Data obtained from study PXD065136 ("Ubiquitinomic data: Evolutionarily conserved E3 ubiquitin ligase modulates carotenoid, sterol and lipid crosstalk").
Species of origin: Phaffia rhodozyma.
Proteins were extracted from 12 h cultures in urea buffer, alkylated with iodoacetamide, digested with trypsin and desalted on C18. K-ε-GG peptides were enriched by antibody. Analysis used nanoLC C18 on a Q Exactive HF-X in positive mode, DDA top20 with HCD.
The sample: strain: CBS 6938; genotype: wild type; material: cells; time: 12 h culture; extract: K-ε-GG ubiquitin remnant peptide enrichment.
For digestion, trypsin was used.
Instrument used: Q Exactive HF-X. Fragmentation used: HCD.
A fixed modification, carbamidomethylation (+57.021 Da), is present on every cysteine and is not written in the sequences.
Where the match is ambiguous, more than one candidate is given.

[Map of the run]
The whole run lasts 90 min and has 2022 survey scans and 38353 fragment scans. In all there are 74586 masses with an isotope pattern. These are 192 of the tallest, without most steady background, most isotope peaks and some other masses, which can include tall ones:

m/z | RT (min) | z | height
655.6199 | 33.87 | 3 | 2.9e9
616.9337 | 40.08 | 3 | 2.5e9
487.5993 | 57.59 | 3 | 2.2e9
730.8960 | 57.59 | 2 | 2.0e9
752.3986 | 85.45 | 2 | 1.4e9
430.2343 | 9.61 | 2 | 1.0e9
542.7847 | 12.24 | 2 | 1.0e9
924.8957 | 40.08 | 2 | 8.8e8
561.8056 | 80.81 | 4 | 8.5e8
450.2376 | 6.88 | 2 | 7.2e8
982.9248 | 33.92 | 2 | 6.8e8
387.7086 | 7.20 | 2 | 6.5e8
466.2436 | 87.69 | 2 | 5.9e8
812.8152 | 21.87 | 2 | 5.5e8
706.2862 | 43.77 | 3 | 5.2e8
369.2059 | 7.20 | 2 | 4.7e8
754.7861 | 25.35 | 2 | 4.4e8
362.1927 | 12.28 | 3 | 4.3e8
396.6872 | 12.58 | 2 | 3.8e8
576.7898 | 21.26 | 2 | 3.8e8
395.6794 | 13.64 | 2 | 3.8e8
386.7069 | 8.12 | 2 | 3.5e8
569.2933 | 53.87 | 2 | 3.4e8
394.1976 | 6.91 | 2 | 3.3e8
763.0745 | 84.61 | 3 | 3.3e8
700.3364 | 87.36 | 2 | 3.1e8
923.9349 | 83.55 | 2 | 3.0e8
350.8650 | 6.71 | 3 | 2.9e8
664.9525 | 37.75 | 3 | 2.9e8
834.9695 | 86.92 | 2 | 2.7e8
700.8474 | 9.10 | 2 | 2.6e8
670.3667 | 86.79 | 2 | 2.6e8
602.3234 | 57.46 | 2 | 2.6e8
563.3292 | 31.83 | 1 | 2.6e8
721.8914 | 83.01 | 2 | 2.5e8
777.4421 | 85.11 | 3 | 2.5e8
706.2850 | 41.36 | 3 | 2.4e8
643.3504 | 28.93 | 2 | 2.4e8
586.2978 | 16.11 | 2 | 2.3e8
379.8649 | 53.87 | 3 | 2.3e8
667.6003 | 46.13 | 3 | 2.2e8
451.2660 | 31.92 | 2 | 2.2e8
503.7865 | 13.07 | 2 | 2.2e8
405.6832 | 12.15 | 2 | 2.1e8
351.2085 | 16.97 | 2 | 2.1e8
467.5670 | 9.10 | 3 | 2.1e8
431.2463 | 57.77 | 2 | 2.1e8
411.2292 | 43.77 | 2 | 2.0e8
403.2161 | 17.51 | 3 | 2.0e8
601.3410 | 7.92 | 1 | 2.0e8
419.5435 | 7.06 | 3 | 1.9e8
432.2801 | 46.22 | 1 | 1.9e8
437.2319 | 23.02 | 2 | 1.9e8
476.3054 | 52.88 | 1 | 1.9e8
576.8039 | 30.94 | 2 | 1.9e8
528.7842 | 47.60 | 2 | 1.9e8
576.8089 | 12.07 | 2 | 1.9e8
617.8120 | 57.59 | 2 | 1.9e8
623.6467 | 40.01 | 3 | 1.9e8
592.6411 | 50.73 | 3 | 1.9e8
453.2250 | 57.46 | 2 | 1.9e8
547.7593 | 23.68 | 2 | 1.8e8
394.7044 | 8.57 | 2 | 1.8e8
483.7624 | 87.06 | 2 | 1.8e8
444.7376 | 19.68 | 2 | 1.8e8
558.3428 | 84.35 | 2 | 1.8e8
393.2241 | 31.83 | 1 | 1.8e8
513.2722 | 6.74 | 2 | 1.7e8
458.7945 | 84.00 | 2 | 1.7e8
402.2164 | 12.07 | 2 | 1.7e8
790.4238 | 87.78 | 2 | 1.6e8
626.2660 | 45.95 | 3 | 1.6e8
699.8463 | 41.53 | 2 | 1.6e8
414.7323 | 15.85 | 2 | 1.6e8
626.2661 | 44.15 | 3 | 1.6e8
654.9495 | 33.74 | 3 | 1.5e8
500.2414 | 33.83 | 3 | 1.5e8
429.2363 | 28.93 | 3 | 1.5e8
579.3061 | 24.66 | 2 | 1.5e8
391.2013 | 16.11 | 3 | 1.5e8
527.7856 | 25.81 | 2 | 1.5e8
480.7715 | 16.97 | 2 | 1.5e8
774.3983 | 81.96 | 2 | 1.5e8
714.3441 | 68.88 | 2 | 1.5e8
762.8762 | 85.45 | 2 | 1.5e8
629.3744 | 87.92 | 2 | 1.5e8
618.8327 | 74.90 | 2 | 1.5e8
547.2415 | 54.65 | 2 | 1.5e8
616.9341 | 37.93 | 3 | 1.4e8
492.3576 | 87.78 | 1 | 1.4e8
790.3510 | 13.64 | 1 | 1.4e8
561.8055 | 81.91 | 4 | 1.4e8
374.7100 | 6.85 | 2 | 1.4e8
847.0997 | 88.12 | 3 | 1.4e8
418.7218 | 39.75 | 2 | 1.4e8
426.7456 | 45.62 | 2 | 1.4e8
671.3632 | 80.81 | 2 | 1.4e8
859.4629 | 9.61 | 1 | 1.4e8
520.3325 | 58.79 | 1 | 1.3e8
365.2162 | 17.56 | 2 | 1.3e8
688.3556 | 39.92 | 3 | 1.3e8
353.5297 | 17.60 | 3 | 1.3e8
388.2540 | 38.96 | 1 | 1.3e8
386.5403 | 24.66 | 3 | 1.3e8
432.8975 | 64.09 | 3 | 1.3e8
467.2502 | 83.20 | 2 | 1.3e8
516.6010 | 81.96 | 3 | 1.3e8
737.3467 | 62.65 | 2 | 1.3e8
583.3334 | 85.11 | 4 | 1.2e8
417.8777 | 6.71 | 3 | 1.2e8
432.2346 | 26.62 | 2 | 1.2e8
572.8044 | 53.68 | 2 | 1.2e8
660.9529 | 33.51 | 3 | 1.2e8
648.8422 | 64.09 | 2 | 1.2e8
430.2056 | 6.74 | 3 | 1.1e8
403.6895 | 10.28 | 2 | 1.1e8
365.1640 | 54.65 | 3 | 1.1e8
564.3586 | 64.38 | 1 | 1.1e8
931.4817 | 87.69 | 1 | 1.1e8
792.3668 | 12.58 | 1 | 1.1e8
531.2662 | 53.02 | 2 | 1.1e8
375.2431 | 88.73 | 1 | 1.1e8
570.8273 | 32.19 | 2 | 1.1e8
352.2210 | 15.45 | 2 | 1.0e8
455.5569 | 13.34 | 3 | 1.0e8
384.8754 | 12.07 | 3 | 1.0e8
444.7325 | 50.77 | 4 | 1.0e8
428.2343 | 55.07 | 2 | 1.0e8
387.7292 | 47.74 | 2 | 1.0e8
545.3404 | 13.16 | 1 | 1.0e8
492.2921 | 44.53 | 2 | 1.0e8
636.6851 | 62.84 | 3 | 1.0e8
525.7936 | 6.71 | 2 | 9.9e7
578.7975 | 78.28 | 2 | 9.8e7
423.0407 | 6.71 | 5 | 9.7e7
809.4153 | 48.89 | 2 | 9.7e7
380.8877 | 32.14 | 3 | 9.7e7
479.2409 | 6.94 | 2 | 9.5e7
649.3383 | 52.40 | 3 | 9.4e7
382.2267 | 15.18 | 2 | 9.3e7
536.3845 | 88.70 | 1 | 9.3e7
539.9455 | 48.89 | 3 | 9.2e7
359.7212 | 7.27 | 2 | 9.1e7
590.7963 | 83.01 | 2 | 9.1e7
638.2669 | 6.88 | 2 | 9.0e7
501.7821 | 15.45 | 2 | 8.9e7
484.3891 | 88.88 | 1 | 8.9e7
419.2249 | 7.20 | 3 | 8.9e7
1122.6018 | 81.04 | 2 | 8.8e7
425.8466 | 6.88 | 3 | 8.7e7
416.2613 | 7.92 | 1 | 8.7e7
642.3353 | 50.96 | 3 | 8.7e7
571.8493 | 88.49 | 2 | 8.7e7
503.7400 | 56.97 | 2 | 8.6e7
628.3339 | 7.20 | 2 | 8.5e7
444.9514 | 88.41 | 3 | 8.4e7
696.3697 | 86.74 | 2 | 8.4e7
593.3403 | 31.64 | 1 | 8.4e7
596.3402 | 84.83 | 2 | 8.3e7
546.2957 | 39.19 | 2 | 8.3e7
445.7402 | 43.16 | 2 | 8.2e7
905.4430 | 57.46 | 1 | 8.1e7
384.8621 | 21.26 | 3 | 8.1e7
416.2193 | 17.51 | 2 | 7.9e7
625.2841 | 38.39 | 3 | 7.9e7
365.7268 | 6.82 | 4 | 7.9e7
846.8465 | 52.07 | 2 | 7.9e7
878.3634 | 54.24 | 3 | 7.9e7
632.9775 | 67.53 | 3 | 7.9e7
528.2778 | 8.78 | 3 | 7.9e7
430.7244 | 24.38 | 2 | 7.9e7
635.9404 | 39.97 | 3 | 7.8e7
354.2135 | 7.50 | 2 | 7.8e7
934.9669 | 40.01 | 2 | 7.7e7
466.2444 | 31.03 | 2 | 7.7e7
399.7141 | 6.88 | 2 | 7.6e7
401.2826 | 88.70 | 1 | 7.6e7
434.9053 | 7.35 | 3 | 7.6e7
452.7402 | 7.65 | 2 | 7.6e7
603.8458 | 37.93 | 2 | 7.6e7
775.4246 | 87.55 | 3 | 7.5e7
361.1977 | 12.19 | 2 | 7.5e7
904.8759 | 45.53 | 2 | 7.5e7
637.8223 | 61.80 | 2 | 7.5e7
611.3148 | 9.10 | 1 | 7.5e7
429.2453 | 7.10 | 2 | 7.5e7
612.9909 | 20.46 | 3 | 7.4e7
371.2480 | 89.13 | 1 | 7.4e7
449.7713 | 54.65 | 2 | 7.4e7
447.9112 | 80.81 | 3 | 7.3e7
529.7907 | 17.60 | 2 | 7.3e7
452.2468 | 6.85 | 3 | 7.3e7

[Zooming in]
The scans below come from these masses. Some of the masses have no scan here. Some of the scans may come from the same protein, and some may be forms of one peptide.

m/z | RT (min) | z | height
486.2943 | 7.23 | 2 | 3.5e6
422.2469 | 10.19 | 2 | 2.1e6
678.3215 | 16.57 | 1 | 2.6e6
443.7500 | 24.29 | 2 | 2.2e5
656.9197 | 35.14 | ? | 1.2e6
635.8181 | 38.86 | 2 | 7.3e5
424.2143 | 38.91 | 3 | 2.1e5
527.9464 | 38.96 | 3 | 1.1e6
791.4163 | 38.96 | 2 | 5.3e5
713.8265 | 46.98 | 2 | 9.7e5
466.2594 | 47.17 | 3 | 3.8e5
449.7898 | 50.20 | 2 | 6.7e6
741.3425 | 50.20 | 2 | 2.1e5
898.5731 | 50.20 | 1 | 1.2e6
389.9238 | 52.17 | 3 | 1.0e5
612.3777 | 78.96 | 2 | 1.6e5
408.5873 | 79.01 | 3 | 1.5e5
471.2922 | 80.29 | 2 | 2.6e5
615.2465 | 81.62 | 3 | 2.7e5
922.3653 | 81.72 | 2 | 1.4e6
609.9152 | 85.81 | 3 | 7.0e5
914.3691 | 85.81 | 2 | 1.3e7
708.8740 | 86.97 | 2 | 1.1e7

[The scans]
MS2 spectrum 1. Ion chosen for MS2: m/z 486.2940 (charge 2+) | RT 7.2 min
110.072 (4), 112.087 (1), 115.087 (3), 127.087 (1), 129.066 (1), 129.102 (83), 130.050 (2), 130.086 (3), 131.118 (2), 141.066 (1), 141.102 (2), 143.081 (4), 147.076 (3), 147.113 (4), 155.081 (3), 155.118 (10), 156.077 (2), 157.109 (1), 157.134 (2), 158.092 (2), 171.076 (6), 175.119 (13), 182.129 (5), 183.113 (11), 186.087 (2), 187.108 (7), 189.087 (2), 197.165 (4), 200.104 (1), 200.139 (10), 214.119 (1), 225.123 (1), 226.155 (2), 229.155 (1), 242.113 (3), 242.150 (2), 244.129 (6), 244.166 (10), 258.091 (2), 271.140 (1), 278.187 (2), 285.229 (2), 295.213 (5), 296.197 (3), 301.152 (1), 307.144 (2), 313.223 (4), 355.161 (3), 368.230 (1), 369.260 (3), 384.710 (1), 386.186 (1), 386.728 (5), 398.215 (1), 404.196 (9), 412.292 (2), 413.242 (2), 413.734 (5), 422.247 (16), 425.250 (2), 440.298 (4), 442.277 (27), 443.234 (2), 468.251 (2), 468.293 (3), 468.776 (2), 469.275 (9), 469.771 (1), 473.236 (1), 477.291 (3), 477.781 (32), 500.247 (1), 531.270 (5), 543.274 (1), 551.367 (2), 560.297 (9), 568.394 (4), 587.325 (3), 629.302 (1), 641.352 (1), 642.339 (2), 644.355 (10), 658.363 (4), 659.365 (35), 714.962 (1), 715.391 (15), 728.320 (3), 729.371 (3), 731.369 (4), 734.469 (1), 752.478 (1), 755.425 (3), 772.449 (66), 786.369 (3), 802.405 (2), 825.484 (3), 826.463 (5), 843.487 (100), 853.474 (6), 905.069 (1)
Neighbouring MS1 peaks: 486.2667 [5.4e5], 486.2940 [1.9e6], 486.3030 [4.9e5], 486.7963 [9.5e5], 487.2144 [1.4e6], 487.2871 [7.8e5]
Peptide: KAIVRPCK, very high
From: 60 kDa chaperonin (A0A0F7SNM6, Phaffia rhodozyma)
Marked peaks:
147.113 → y1
307.144 → y2
404.196 → y3
560.297 → y4
659.365 → y5
772.449 → y6
386.728 → y6^2
843.487 → y7
422.247 → y7^2
200.139 → b2
313.223 → b3
412.292 → b4
568.394 → b5
413.242 → b7^2
129.102 → y1-18
130.086 → y1-17
386.186 → y3-18
543.274 → y4-17
642.339 → y5-17
755.425 → y6-17
826.463 → y7-17
413.734 → y7-17^2
182.129 → b2-18
183.113 → b2-17
295.213 → b3-18
296.197 → b3-17
551.367 → b5-17
285.229 → a3
477.291 → prec-18^2
477.781 → prec-17^2
258.091 → int. PC
369.260 → int. IVR
440.298 → int. AIVR
112.087 → immonium R-17

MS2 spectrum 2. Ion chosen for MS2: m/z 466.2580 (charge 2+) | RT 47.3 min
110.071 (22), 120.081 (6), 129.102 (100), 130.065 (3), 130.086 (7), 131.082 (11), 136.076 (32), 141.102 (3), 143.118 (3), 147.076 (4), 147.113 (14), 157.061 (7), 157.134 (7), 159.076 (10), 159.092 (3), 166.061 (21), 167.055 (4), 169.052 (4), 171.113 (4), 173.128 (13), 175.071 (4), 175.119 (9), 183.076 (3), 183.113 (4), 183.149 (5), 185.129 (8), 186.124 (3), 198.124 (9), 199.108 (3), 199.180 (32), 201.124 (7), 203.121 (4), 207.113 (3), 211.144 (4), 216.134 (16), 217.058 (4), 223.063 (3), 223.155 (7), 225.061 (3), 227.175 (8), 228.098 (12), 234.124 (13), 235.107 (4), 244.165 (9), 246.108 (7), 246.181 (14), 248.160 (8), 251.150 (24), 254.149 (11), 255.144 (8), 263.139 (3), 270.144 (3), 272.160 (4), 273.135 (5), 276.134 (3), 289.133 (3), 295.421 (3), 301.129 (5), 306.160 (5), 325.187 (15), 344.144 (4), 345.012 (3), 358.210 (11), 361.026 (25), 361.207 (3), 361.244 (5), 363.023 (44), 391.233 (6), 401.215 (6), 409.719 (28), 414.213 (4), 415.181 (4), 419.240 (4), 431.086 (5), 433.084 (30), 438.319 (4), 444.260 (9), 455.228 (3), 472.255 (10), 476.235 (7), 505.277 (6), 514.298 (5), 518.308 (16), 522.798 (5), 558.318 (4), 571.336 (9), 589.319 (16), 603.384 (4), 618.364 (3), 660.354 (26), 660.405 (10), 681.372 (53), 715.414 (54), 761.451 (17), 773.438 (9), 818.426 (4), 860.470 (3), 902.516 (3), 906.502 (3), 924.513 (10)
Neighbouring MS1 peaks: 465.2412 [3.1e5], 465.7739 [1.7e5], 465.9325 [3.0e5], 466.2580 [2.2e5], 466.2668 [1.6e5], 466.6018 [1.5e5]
Peptide: ASLALDDVK, very high
From: 60 kDa chaperonin (A0A0F7SNM6, Phaffia rhodozyma)
Marked peaks:
147.113 → y1
246.181 → y2
361.207 → y3
476.235 → y4
589.319 → y5
660.354 → y6
773.438 → y7
860.470 → y8
159.076 → b2
272.160 → b3
129.102 → y1-18
130.086 → y1-17
254.149 → b3-18
325.187 → b4-18
131.082 → a2
244.165 → a3

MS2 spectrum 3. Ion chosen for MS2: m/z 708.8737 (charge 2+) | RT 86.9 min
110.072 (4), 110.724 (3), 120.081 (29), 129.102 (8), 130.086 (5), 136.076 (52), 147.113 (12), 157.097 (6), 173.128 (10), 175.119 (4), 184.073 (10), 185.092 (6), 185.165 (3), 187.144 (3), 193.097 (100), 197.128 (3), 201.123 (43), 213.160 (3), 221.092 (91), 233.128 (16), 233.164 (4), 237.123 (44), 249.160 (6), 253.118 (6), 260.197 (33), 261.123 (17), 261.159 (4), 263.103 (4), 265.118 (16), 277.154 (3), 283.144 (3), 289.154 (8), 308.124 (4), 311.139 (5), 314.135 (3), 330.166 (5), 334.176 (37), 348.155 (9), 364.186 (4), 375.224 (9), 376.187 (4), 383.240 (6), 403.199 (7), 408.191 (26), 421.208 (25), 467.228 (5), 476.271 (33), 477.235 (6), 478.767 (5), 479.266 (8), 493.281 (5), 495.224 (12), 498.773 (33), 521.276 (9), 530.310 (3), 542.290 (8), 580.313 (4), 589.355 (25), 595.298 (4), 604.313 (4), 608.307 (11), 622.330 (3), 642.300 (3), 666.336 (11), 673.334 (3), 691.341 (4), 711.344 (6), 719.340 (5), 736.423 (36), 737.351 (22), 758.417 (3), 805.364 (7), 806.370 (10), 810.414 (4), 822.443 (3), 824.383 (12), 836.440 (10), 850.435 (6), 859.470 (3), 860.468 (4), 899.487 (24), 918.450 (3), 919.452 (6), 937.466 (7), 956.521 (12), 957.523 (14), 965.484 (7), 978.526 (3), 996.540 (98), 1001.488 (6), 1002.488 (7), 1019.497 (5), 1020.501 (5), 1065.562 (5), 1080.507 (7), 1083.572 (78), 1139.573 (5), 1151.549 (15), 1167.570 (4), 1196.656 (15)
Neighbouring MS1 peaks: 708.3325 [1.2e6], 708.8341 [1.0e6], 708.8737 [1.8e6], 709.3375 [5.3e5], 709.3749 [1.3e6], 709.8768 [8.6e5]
Peptide: GYISPYFITDLK, very high
From: 60 kDa chaperonin (A0A0F7SNM6, Phaffia rhodozyma)
Marked peaks:
147.113 → y1
260.197 → y2
375.224 → y3
476.271 → y4
589.355 → y5
736.423 → y6
899.487 → y7
996.540 → y8
498.773 → y8^2
1083.572 → y9
542.290 → y9^2
1196.656 → y10
221.092 → b2
334.176 → b3
421.208 → b4
129.102 → y1-18
130.086 → y1-17
978.526 → y8-18
1065.562 → y9-18
403.199 → b4-18
193.097 → a2
157.097 → int. SP-28
173.128 → int. IS-28
185.092 → int. SP
201.123 → int. IS
233.128 → int. PY-28
233.164 → int. FI-28
249.160 → int. YI-28
261.123 → int. PY
261.159 → int. FI
277.154 → int. YI
283.144 → int. YF-28
311.139 → int. YF
330.166 → int. ITD
348.155 → int. SPY
364.186 → int. YIS
408.191 → int. PYF
477.235 → int. FITD
495.224 → int. SPYF
521.276 → int. PYFI
737.351 → int. PYFITD
120.081 → immonium F
136.076 → immonium Y
Probably co-isolated: ECRPVYLTFPTDLFHVK (3+), giving y3 383.240, y4 530.310, b5 642.300, y6 758.417, b6 805.364, y7 859.470, b7 918.450, y8 956.521, b8 1019.497

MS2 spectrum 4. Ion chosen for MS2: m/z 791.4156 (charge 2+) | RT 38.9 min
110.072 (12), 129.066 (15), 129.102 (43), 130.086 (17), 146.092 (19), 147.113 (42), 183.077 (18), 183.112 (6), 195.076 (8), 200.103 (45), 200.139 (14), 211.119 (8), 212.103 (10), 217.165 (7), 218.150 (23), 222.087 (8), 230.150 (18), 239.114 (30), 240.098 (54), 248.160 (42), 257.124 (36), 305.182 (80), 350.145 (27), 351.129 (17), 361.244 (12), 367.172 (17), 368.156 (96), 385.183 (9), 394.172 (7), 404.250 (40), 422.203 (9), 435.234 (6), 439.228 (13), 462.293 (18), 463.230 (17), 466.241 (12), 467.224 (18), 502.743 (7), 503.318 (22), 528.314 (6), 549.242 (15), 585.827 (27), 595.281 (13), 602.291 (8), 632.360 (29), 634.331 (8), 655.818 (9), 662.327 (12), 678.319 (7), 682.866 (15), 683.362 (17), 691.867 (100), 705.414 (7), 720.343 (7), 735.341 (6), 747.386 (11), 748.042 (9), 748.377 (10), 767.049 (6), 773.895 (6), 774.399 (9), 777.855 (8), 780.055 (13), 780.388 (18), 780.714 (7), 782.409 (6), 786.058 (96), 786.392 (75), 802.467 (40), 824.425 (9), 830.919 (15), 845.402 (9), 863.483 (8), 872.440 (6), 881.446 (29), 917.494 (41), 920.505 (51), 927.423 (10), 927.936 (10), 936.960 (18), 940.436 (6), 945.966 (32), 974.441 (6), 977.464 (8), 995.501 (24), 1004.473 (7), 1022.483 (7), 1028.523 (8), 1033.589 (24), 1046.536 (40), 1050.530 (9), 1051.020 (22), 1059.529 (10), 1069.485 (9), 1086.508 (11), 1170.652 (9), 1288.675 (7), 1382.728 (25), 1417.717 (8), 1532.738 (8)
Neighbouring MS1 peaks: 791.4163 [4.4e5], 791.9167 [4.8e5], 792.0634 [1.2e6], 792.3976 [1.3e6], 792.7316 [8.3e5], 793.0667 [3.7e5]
Peptide: AQPDHLGSAGSVTITK, very high
From: 60 kDa chaperonin (A0A0F7SNM6, Phaffia rhodozyma)
Marked peaks:
147.113 → y1
248.160 → y2
361.244 → y3
462.293 → y4
705.414 → y7
863.483 → y9
920.505 → y10
1033.589 → y11
1170.652 → y12
585.827 → y12^2
1382.728 → y14
691.867 → y14^2
200.103 → b2
549.242 → b5
662.327 → b6
129.102 → y1-18
130.086 → y1-17
230.150 → y2-18
634.331 → y13-18^2
682.866 → y14-18^2
747.386 → y15-17^2
183.077 → b2-17
394.172 → b4-18
602.291 → b13-18^2
1417.717 → b15-18
782.409 → prec-18^2
350.145 → int. PDH
463.230 → int. PDHL
110.072 → immonium H
683.362 → y14-18^2 isotope

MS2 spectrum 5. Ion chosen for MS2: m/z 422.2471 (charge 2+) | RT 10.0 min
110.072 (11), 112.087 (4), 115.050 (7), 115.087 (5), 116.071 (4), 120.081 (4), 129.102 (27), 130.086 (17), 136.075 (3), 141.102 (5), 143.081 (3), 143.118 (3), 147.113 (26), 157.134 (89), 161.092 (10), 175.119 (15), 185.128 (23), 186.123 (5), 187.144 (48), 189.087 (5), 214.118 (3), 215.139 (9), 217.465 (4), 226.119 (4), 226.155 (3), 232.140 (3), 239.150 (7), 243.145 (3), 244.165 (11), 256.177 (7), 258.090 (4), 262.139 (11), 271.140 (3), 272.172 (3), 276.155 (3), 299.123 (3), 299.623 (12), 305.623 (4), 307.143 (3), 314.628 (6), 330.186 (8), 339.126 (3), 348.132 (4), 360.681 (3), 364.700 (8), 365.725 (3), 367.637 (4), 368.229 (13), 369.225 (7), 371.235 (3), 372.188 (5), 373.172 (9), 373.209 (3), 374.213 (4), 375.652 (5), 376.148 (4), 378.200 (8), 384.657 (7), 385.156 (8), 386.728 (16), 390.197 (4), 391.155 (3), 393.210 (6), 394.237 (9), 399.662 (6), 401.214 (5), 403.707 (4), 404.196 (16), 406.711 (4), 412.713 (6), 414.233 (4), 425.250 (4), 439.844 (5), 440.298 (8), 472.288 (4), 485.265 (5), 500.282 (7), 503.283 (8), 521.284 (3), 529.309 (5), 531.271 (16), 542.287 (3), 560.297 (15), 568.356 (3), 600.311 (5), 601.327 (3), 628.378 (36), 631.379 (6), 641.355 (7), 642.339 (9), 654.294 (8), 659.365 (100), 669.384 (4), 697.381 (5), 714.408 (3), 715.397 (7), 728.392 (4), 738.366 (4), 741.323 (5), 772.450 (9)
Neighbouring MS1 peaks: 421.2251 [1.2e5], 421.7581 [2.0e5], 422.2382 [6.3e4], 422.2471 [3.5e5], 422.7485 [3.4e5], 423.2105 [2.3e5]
Compared with scan 1, the neutral mass is about 128.09 Da lighter. Recurring here: scan 1's y1, y2, y3, y4, y5, y6 and y6^2. Moved by the same mass: scan 1's b3 to 185.128 (b2 here), b5 to 440.298 (b4 here).
Peptide: AIVRPCK, very high
From: 60 kDa chaperonin (A0A0F7SNM6, Phaffia rhodozyma)
Marked peaks:
147.113 → y1
307.143 → y2
404.196 → y3
560.297 → y4
659.365 → y5
330.186 → y5^2
772.450 → y6
386.728 → y6^2
185.128 → b2
440.298 → b4
697.381 → b6
129.102 → y1-18
130.086 → y1-17
542.287 → y4-18
642.339 → y5-17
157.134 → a2
669.384 → a6
112.087 → immonium R-17

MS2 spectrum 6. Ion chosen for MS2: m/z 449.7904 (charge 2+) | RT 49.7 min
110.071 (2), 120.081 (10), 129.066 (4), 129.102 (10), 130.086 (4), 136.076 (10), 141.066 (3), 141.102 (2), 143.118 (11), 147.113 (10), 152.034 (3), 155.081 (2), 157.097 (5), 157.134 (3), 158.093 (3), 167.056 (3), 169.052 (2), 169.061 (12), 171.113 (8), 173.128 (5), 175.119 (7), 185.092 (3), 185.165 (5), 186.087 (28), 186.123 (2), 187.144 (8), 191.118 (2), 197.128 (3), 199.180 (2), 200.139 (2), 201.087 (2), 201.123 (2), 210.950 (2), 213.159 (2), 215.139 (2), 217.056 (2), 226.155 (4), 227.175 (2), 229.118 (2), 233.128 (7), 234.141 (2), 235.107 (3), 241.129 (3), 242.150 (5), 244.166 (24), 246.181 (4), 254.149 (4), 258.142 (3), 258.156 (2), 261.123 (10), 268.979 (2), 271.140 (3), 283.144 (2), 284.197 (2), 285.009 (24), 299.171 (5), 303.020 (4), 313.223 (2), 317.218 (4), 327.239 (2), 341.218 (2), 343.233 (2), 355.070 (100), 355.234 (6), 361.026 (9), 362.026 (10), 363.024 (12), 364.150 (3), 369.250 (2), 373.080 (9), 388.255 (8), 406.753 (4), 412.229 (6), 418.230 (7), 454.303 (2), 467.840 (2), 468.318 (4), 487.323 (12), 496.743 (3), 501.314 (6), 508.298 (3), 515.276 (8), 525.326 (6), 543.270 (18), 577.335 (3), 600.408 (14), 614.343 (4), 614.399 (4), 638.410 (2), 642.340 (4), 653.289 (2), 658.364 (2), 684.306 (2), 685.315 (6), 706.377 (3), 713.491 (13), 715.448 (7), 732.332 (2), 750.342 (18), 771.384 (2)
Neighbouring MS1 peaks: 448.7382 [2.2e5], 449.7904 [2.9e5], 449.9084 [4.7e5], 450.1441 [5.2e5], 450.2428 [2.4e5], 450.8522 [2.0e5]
Peptide: GQLLVAAVK, very high
From: 60 kDa chaperonin (A0A0F7SNM6, Phaffia rhodozyma)
Marked peaks:
147.113 → y1
246.181 → y2
317.218 → y3
388.255 → y4
487.323 → y5
244.166 → y5^2
600.408 → y6
713.491 → y7
186.087 → b2
299.171 → b3
129.102 → y1-18
130.086 → y1-17
169.061 → b2-17
158.093 → a2
242.150 → int. VAA
284.197 → int. LVA
341.218 → int. VAAV
355.234 → int. QLL
454.303 → int. QLLV

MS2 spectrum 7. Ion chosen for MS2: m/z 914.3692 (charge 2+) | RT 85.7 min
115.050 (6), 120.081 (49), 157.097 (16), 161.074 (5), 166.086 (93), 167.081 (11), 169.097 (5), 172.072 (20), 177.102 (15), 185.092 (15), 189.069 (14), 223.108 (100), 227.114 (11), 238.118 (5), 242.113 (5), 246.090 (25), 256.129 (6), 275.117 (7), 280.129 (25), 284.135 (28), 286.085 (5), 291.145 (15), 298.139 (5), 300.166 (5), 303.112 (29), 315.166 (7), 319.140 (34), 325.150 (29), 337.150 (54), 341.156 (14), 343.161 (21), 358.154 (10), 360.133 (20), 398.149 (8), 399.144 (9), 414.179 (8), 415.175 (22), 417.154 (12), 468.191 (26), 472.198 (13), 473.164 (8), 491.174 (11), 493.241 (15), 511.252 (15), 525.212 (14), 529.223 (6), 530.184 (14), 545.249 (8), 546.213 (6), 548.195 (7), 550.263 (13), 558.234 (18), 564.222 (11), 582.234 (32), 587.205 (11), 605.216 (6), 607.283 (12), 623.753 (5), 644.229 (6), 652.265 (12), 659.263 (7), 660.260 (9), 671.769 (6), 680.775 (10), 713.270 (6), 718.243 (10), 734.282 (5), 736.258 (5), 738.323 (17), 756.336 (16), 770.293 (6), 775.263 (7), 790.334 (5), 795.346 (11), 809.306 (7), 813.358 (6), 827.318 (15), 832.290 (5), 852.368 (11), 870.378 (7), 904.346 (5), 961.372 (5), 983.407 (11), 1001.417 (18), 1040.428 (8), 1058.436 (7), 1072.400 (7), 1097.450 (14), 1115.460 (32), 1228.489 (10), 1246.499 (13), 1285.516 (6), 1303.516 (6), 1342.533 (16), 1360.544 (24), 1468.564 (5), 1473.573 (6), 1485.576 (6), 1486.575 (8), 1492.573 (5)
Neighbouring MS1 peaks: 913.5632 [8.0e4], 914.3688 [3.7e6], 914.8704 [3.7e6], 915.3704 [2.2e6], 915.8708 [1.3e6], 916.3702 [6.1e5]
Peptide: TGPSPAGGMGGMGGMGGMGGGF, very high
From: 60 kDa chaperonin (A0A0F7SNM6, Phaffia rhodozyma)
Marked peaks:
166.086 → y1
223.108 → y2
280.129 → y3
337.150 → y4
468.191 → y5
525.212 → y6
582.234 → y7
713.270 → y8
770.293 → y9
827.318 → y10
1072.400 → y13
1485.576 → y18
256.129 → b3
343.161 → b4
511.252 → b6
756.336 → b9
813.358 → b10
870.378 → b11
1001.417 → b12
1058.436 → b13
1115.460 → b14
1246.499 → b15
1303.516 → b16
1360.544 → b17
319.140 → y4-18
238.118 → b3-18
325.150 → b4-18
493.241 → b6-18
550.263 → b7-18
607.283 → b8-18
738.323 → b9-18
795.346 → b10-18
852.368 → b11-18
983.407 → b12-18
1040.428 → b13-18
1097.450 → b14-18
1228.489 → b15-18
1285.516 → b16-18
1342.533 → b17-18
1473.573 → b18-18
315.166 → a4
115.050 → int. GG
157.097 → int. PS-28
161.074 → int. GM-28
167.081 → int. PS-18
169.097 → int. PA
172.072 → int. GGG
185.092 → int. PS
189.069 → int. GM
242.113 → int. GPS
246.090 → int. GGM
303.112 → int. GGMG
414.179 → int. PAGGM
120.081 → immonium F
1486.575 → y18 isotope

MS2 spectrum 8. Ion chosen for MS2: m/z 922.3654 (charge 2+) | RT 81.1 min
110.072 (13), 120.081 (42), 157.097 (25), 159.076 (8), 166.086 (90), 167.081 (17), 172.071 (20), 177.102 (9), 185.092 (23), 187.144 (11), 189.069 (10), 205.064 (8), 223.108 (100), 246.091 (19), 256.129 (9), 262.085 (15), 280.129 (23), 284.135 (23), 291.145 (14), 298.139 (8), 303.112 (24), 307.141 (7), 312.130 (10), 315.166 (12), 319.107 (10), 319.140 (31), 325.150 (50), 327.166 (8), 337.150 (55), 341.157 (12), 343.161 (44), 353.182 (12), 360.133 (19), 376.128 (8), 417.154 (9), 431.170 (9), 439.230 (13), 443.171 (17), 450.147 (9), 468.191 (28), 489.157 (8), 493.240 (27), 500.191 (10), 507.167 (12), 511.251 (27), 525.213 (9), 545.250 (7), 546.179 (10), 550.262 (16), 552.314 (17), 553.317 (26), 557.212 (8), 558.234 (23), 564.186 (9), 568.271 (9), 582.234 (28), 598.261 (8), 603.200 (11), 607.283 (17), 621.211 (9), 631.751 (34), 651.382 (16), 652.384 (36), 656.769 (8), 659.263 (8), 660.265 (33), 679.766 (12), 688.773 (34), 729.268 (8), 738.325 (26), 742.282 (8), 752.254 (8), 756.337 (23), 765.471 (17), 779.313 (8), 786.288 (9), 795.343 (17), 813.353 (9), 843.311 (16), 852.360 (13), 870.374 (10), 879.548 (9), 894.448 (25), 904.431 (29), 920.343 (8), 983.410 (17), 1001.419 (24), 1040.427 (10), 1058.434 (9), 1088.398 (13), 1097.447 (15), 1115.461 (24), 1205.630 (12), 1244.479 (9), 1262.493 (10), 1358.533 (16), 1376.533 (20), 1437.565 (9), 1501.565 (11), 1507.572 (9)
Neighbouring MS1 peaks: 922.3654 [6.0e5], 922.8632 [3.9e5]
Compared with scan 7, this peptide measures about 15.99 Da heavier. The peaks in common include scan 7's b14, y1, y2, y3, y4, y5, y6 and y7. Shifted by that mass: scan 7's b15 to 1262.493, b17 to 1376.533, y8 to 729.268, y9 to 786.288, y10 to 843.311.
Peptide: TGPSPAGGMGGMGGM(ox)GGMGGGF, very high
From: 60 kDa chaperonin (A0A0F7SNM6, Phaffia rhodozyma)
Marked peaks:
166.086 → y1
223.108 → y2
280.129 → y3
337.150 → y4
468.191 → y5
525.213 → y6
582.234 → y7
729.268 → y8
786.288 → y9
843.311 → y10
1088.398 → y13
1501.565 → y18
159.076 → b2
256.129 → b3
343.161 → b4
511.251 → b6
568.271 → b7
756.337 → b9
813.353 → b10
870.374 → b11
1001.419 → b12
1058.434 → b13
1115.461 → b14
1262.493 → b15
1376.533 → b17
1507.572 → b18
319.140 → y4-18
779.313 → y10-64
1437.565 → y18-64
325.150 → b4-18
493.240 → b6-18
550.262 → b7-18
607.283 → b8-18
738.325 → b9-18
795.343 → b10-18
852.360 → b11-18
983.410 → b12-18
1040.427 → b13-18
1097.447 → b14-18
1244.479 → b15-18
1358.533 → b17-18
315.166 → a4
157.097 → int. PS-28
167.081 → int. PS-18
172.071 → int. GGG
185.092 → int. PS
189.069 → int. GM
205.064 → int. GM(ox)
246.091 → int. GGM
262.085 → int. GGM(ox)
303.112 → int. GGMG
319.107 → int. GGM(ox)G
353.182 → int. PSPA
120.081 → immonium F

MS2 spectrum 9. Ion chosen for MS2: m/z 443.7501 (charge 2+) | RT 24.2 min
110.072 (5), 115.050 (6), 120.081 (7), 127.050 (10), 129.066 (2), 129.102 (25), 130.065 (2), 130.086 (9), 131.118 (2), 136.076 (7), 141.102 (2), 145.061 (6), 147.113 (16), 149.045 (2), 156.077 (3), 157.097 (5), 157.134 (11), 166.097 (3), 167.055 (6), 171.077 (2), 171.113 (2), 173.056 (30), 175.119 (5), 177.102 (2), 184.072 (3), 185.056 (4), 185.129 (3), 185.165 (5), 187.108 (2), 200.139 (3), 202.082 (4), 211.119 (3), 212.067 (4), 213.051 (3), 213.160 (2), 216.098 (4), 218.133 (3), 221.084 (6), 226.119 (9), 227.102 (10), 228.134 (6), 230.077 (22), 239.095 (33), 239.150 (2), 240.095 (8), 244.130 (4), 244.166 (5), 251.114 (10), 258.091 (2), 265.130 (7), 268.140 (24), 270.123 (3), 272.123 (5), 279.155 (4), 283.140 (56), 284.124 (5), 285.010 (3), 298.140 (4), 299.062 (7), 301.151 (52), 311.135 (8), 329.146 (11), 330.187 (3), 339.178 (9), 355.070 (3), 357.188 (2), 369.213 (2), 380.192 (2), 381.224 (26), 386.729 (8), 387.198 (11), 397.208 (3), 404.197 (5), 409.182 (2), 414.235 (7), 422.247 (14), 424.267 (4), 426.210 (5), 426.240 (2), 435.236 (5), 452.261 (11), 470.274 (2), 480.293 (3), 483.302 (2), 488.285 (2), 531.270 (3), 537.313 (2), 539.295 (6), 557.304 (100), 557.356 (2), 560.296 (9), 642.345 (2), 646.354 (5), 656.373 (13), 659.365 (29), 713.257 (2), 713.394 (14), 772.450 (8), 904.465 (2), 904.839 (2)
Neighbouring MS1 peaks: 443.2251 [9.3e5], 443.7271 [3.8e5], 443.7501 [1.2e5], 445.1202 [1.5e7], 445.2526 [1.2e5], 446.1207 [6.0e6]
Peptide: (carb)-AIVRPCK, very low
From: 60 kDa chaperonin (A0A0F7SNM6, Phaffia rhodozyma), if the peptide is right
Marked peaks:
147.113 → y1
404.197 → y3
560.296 → y4
659.365 → y5
330.187 → y5^2
772.450 → y6
386.729 → y6^2
115.050 → b1
228.134 → b2
483.302 → b4
129.102 → y1-18
130.086 → y1-17
642.345 → y5-17
200.139 → a2
435.236 → prec-17^2

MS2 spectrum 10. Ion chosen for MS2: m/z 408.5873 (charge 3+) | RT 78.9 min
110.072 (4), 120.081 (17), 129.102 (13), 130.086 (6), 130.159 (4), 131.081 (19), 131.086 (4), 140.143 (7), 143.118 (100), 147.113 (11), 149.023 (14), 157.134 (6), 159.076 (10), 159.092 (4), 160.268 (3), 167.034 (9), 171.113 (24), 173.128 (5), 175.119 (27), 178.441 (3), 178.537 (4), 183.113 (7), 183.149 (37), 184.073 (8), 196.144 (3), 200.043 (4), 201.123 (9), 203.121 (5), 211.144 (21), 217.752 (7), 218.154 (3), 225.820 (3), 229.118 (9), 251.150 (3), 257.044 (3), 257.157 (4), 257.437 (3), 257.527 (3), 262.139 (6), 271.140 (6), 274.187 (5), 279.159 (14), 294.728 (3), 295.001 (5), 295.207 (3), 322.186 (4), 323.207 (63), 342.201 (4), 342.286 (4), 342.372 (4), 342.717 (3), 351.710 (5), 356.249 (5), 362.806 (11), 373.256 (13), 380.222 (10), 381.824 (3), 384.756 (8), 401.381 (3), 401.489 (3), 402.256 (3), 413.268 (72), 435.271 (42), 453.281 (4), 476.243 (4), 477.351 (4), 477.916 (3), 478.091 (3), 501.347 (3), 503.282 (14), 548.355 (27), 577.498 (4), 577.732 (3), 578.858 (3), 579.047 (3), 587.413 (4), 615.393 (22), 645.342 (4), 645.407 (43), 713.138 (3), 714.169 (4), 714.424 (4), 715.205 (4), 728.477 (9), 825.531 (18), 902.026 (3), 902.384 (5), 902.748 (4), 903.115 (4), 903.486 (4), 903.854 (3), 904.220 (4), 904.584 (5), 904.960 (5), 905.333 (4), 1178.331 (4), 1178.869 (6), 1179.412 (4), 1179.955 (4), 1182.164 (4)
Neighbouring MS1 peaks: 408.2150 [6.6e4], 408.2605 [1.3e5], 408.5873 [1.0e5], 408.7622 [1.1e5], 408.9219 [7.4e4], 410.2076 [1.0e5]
Peptide: GILDPLK(gg)VVR, very high
From: 60 kDa chaperonin (A0A0F7SNM6, Phaffia rhodozyma)
Marked peaks:
175.119 → y1
274.187 → y2
373.256 → y3
615.393 → y4
728.477 → y5
825.531 → y6
413.268 → y6^2
171.113 → b2
143.118 → a2
342.201 → int. ILD
453.281 → int. PLK(gg)

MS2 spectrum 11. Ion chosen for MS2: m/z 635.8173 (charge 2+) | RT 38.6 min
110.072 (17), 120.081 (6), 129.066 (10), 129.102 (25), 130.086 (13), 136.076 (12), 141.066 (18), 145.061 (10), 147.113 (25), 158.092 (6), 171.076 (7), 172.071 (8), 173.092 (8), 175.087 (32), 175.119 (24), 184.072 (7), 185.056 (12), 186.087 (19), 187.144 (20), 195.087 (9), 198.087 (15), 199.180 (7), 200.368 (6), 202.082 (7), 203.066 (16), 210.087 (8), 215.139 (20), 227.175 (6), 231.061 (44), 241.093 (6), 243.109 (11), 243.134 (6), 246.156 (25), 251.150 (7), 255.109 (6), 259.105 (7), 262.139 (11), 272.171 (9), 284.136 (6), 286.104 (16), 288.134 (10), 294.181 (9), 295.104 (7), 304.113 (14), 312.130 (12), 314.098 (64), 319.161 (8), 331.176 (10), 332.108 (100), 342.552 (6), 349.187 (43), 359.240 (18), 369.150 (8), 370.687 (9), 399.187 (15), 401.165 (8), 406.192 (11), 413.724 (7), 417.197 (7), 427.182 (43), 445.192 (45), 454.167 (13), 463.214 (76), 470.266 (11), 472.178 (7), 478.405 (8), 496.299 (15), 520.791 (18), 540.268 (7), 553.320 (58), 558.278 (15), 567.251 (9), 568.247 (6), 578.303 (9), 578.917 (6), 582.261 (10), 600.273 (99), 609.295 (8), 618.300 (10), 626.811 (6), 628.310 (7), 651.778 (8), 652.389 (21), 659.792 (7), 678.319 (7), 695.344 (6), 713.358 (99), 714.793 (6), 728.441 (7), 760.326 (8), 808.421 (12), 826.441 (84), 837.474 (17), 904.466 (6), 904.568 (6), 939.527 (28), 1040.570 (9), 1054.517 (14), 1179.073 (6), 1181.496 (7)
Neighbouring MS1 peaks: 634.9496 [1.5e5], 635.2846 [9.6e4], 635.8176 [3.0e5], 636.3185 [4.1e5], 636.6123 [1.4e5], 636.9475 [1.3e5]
Peptide: DDTLLLHGSGDK, very high
From: 60 kDa chaperonin (A0A0F7SNM6, Phaffia rhodozyma)
Marked peaks:
147.113 → y1
262.139 → y2
319.161 → y3
406.192 → y4
463.214 → y5
600.273 → y6
713.358 → y7
826.441 → y8
413.724 → y8^2
939.527 → y9
470.266 → y9^2
1040.570 → y10
520.791 → y10^2
578.303 → y11^2
231.061 → b2
332.108 → b3
445.192 → b4
558.278 → b5
808.421 → b7
129.102 → y1-18
130.086 → y1-17
582.261 → y6-18
695.344 → y7-18
314.098 → b3-18
427.182 → b4-18
540.268 → b5-18
203.066 → a2
304.113 → a3
417.197 → a4
626.811 → prec-18^2
145.061 → int. GS
184.072 → int. GSG-18
187.144 → int. TL-28
195.087 → int. HG
199.180 → int. LL-28
202.082 → int. GSG
215.139 → int. TL
227.175 → int. LL
251.150 → int. LH
110.072 → immonium H

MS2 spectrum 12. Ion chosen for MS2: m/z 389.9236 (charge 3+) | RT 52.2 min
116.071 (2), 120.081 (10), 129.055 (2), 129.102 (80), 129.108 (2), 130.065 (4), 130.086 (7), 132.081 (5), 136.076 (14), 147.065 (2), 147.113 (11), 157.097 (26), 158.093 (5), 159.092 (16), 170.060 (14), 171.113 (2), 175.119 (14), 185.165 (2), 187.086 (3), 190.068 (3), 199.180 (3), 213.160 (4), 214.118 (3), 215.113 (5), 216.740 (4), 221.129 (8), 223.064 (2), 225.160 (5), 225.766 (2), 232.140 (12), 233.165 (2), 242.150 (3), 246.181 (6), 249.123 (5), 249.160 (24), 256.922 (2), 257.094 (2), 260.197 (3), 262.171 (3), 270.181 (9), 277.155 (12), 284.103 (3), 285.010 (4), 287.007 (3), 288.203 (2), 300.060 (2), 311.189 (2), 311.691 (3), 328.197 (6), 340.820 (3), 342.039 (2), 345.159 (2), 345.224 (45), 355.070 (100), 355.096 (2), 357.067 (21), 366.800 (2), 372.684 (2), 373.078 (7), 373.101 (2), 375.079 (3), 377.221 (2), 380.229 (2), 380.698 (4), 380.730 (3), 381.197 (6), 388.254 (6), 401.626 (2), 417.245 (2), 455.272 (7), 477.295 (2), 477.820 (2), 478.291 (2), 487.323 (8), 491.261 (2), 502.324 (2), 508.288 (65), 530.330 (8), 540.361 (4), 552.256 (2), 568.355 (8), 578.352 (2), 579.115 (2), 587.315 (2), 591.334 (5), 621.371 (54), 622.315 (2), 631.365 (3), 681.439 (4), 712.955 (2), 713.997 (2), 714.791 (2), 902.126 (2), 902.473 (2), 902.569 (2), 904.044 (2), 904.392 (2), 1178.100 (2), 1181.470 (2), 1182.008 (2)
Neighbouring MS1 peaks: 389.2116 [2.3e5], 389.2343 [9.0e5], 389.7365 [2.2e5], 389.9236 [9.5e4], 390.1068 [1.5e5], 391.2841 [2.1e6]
Compared with scan 6, this peptide measures about 269.18 Da heavier. The peaks in common include that scan's y1, y2, y4 and y5. Shifted by that mass: scan 6's b2 to 455.272 (b4 here), b3 to 568.355 (b5 here).
Peptide: LRGQLLVAAVK, moderate
From: 60 kDa chaperonin (A0A0F7SNM6, Phaffia rhodozyma), if the peptide is right
Marked peaks:
147.113 → y1
246.181 → y2
388.254 → y4
487.323 → y5
455.272 → b4
568.355 → b5
681.439 → b6
129.102 → y1-18
130.086 → y1-17
502.324 → b10-18^2
540.361 → a5
Probably co-isolated: GVLYLGR (2+), giving b2 157.097, y1 175.119, y2 232.140, b3 270.181, y3 345.224, y4 508.288, y5 621.371

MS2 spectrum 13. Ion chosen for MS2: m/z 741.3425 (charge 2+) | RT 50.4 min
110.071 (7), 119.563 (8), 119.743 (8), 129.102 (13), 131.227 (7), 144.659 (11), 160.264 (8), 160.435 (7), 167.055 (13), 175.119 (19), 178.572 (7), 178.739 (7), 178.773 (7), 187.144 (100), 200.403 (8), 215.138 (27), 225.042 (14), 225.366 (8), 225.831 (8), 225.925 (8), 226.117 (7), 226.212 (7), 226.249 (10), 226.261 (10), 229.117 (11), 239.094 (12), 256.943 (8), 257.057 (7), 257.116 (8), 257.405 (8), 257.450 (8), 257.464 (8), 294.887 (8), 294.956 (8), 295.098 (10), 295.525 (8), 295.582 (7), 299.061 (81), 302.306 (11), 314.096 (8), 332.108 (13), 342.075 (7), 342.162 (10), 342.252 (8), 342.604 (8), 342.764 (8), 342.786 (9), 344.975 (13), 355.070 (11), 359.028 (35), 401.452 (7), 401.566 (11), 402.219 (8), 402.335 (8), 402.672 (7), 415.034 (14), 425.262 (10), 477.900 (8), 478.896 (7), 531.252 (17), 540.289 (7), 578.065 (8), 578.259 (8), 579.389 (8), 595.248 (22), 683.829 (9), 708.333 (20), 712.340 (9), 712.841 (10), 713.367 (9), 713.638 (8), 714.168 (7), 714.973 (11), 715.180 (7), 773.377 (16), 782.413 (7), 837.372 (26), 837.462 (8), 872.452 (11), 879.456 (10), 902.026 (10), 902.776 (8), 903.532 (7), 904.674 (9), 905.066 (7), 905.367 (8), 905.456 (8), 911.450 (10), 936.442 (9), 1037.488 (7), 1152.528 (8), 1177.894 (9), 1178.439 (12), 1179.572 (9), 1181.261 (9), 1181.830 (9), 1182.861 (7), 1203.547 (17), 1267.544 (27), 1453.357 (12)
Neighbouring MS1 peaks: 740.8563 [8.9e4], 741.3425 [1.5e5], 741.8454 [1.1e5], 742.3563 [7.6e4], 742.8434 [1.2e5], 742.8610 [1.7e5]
Peptide: TIDDTVEISEGM(ox)R, very high
From: 60 kDa chaperonin (A0A0F7SNM6, Phaffia rhodozyma)
Marked peaks:
175.119 → y1
595.248 → y5
708.333 → y6
837.372 → y7
936.442 → y8
1037.488 → y9
1267.544 → y11
215.138 → b2
531.252 → y5-64
773.377 → y7-64
1203.547 → y11-64
187.144 → a2
314.096 → int. DDT-18
332.108 → int. DDT

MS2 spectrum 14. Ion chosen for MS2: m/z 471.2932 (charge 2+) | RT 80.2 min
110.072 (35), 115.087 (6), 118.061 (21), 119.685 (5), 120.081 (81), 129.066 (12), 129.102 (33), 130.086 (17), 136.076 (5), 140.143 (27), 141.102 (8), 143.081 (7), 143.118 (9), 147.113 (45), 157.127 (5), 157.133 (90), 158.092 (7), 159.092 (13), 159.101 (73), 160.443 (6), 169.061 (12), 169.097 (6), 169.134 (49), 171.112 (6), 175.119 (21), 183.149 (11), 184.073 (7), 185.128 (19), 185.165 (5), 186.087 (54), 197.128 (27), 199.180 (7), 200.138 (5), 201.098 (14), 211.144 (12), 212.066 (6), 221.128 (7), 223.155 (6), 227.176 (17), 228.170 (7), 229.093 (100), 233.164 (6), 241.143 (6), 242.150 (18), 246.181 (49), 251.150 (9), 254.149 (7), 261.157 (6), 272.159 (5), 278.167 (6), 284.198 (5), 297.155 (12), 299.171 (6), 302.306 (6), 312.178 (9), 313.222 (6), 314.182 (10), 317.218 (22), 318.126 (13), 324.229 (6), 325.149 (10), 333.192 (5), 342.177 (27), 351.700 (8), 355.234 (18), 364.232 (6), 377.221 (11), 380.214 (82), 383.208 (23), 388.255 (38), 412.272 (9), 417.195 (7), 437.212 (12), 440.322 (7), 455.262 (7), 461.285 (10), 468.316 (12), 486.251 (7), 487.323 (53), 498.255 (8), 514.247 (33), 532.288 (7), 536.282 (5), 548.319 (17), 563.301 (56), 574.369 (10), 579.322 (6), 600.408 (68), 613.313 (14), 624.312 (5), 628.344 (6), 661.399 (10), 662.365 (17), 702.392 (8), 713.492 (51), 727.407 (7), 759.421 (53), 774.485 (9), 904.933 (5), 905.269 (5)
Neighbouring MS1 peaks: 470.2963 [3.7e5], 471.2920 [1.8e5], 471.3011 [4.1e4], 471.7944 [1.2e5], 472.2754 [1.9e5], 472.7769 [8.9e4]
Against scan 6, the neutral mass is about 43.01 Da heavier. The peaks in common include scan 6's y1, y2, y3, y4, y5, y6 and y7. Moved by the same mass: scan 6's b2 to 229.093, b3 to 342.177.
Peptide: (carb)-GQLLVAAVK, high
From: 60 kDa chaperonin (A0A0F7SNM6, Phaffia rhodozyma)
Marked peaks:
147.113 → y1
246.181 → y2
317.218 → y3
388.255 → y4
487.323 → y5
600.408 → y6
713.492 → y7
229.093 → b2
342.177 → b3
455.262 → b4
129.102 → y1-18
130.086 → y1-17
228.170 → y2-18
212.066 → b2-17
325.149 → b3-17
201.098 → a2
314.182 → a3
242.150 → int. VAA
284.198 → int. LVA
355.234 → int. QLL

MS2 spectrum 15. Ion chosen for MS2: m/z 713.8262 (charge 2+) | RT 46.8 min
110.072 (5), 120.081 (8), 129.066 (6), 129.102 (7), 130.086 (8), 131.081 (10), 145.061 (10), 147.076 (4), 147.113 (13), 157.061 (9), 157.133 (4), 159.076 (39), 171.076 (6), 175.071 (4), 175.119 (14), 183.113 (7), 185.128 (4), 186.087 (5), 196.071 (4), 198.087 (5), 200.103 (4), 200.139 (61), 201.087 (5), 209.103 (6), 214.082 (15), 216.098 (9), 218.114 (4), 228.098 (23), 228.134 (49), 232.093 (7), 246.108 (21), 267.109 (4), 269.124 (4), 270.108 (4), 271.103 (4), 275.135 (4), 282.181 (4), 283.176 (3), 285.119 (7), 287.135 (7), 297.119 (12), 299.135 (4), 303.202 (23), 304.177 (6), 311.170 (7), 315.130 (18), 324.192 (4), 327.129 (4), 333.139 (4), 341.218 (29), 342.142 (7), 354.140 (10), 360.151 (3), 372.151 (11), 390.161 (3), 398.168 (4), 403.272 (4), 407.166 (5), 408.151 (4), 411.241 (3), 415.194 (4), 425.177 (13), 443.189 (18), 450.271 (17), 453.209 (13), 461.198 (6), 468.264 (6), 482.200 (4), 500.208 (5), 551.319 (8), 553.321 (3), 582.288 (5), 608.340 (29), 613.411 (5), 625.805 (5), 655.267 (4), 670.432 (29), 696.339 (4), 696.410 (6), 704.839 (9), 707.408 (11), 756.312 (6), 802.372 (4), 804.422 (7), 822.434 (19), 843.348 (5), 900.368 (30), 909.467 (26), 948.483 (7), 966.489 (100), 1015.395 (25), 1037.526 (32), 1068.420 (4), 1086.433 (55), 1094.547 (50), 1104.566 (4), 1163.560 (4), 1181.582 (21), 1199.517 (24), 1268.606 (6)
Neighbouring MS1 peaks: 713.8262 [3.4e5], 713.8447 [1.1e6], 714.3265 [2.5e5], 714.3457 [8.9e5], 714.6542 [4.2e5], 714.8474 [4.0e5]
Peptide: NLIADGSTSDYDR, very high
From: 60 kDa chaperonin (A0A0F7SNM6, Phaffia rhodozyma)
Marked peaks:
175.119 → y1
453.209 → y3
655.267 → y5
756.312 → y6
843.348 → y7
900.368 → y8
1015.395 → y9
1086.433 → y10
1199.517 → y11
228.134 → b2
341.218 → b3
1068.420 → y10-18
324.192 → b3-17
200.139 → a2
228.098 → int. GST-18
246.108 → int. GST
333.139 → int. GSTS

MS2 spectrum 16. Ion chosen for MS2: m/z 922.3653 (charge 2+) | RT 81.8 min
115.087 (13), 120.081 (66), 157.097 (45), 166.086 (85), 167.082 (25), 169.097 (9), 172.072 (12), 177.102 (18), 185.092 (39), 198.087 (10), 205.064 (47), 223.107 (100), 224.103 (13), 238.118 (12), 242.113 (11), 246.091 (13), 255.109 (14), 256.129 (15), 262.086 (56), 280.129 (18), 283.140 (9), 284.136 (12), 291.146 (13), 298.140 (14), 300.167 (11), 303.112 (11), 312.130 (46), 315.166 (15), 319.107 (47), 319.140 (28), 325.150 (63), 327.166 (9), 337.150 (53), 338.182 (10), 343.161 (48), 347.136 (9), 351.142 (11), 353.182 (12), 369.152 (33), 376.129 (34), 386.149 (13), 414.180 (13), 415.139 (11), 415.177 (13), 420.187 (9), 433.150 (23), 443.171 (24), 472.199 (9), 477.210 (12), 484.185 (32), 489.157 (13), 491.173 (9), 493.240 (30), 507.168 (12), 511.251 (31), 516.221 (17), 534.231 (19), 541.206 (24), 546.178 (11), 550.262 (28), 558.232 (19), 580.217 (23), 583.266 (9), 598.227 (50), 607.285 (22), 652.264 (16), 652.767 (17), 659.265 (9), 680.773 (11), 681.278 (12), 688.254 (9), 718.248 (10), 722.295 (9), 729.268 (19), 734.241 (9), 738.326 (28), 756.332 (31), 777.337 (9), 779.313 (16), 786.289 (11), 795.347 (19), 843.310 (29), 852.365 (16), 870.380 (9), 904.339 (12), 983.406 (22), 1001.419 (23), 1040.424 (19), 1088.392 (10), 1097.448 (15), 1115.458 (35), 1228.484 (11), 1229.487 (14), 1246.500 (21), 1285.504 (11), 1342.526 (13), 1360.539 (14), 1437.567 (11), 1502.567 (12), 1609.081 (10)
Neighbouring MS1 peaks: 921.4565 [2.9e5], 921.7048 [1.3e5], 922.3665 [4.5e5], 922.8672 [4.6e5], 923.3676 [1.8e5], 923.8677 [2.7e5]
The same precursor as scan 8. A modification may sit on another residue here, which would move the fragments between the two sites. Recurring here: that scan's y1, y2, y3, y4, y8, y9, y10 and y13.
Peptide: TGPSPAGGMGGMGGMGGM(ox)GGGF, very high
From: 60 kDa chaperonin (A0A0F7SNM6, Phaffia rhodozyma)
Marked peaks:
166.086 → y1
223.107 → y2
280.129 → y3
337.150 → y4
484.185 → y5
541.206 → y6
598.227 → y7
729.268 → y8
786.289 → y9
843.310 → y10
1088.392 → y13
256.129 → b3
343.161 → b4
511.251 → b6
756.332 → b9
870.380 → b11
1001.419 → b12
1115.458 → b14
1246.500 → b15
1360.539 → b17
319.140 → y4-18
420.187 → y5-64
477.210 → y6-64
534.231 → y7-64
722.295 → y9-64
779.313 → y10-64
1437.567 → y18-64
238.118 → b3-18
325.150 → b4-18
493.240 → b6-18
550.262 → b7-18
607.285 → b8-18
738.326 → b9-18
795.347 → b10-18
852.365 → b11-18
983.406 → b12-18
1040.424 → b13-18
1097.448 → b14-18
1228.484 → b15-18
1285.504 → b16-18
1342.526 → b17-18
315.166 → a4
157.097 → int. PS-28
167.082 → int. PS-18
169.097 → int. PA
172.072 → int. GGG
185.092 → int. PS
205.064 → int. GM(ox)
224.103 → int. GPS-18
242.113 → int. GPS
246.091 → int. GGM
262.086 → int. GGM(ox)
283.140 → int. PAGG
303.112 → int. GGMG
319.107 → int. GGM(ox)G
353.182 → int. PSPA
414.180 → int. PAGGM
120.081 → immonium F
1229.487 → b15-18 isotope

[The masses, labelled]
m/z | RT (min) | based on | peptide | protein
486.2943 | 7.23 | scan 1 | KAIVRPCK | 60 kDa chaperonin (A0A0F7SNM6)
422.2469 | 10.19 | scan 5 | AIVRPCK | 60 kDa chaperonin (A0A0F7SNM6)
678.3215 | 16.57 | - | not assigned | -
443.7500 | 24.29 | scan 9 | (carb)-AIVRPCK (only a guess) | 60 kDa chaperonin (A0A0F7SNM6), if the peptide is right
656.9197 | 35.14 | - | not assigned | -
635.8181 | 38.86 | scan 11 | DDTLLLHGSGDK | 60 kDa chaperonin (A0A0F7SNM6)
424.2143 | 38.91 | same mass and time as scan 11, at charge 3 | DDTLLLHGSGDK | 60 kDa chaperonin (A0A0F7SNM6)
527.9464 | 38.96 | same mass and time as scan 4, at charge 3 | AQPDHLGSAGSVTITK | 60 kDa chaperonin (A0A0F7SNM6)
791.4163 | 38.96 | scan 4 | AQPDHLGSAGSVTITK | 60 kDa chaperonin (A0A0F7SNM6)
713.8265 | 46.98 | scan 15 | NLIADGSTSDYDR | 60 kDa chaperonin (A0A0F7SNM6)
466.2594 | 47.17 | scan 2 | ASLALDDVK | 60 kDa chaperonin (A0A0F7SNM6)
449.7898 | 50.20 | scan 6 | GQLLVAAVK | 60 kDa chaperonin (A0A0F7SNM6)
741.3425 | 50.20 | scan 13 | TIDDTVEISEGM(ox)R | 60 kDa chaperonin (A0A0F7SNM6)
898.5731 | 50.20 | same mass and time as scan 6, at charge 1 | GQLLVAAVK | 60 kDa chaperonin (A0A0F7SNM6)
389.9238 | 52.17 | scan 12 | LRGQLLVAAVK (uncertain) | 60 kDa chaperonin (A0A0F7SNM6), if the peptide is right
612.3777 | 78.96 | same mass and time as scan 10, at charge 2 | GILDPLK(gg)VVR | 60 kDa chaperonin (A0A0F7SNM6)
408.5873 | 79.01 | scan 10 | GILDPLK(gg)VVR | 60 kDa chaperonin (A0A0F7SNM6)
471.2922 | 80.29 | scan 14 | (carb)-GQLLVAAVK | 60 kDa chaperonin (A0A0F7SNM6)
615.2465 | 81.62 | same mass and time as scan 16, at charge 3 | TGPSPAGGMGGMGGMGGM(ox)GGGF | 60 kDa chaperonin (A0A0F7SNM6)
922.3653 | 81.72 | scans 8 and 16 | TGPSPAGGMGGMGGM(ox)GGMGGGF | 60 kDa chaperonin (A0A0F7SNM6)
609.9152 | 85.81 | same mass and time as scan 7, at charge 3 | TGPSPAGGMGGMGGMGGMGGGF | 60 kDa chaperonin (A0A0F7SNM6)
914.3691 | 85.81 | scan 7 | TGPSPAGGMGGMGGMGGMGGGF | 60 kDa chaperonin (A0A0F7SNM6)
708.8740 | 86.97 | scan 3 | GYISPYFITDLK | 60 kDa chaperonin (A0A0F7SNM6)

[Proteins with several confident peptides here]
- Scans 1, 2, 3, 4, 5, 6, 7, 8, 10, 11, 13, 14, 15 and 16: 11 peptides of 60 kDa chaperonin (A0A0F7SNM6, Phaffia rhodozyma). These scans cover residues 205-217, 221-232, 292-300, 335-362, 374-386, 446-454, 469-476, 519-528 and 556-577 of its 577 residues. Scans 9 and 12 may belong here too.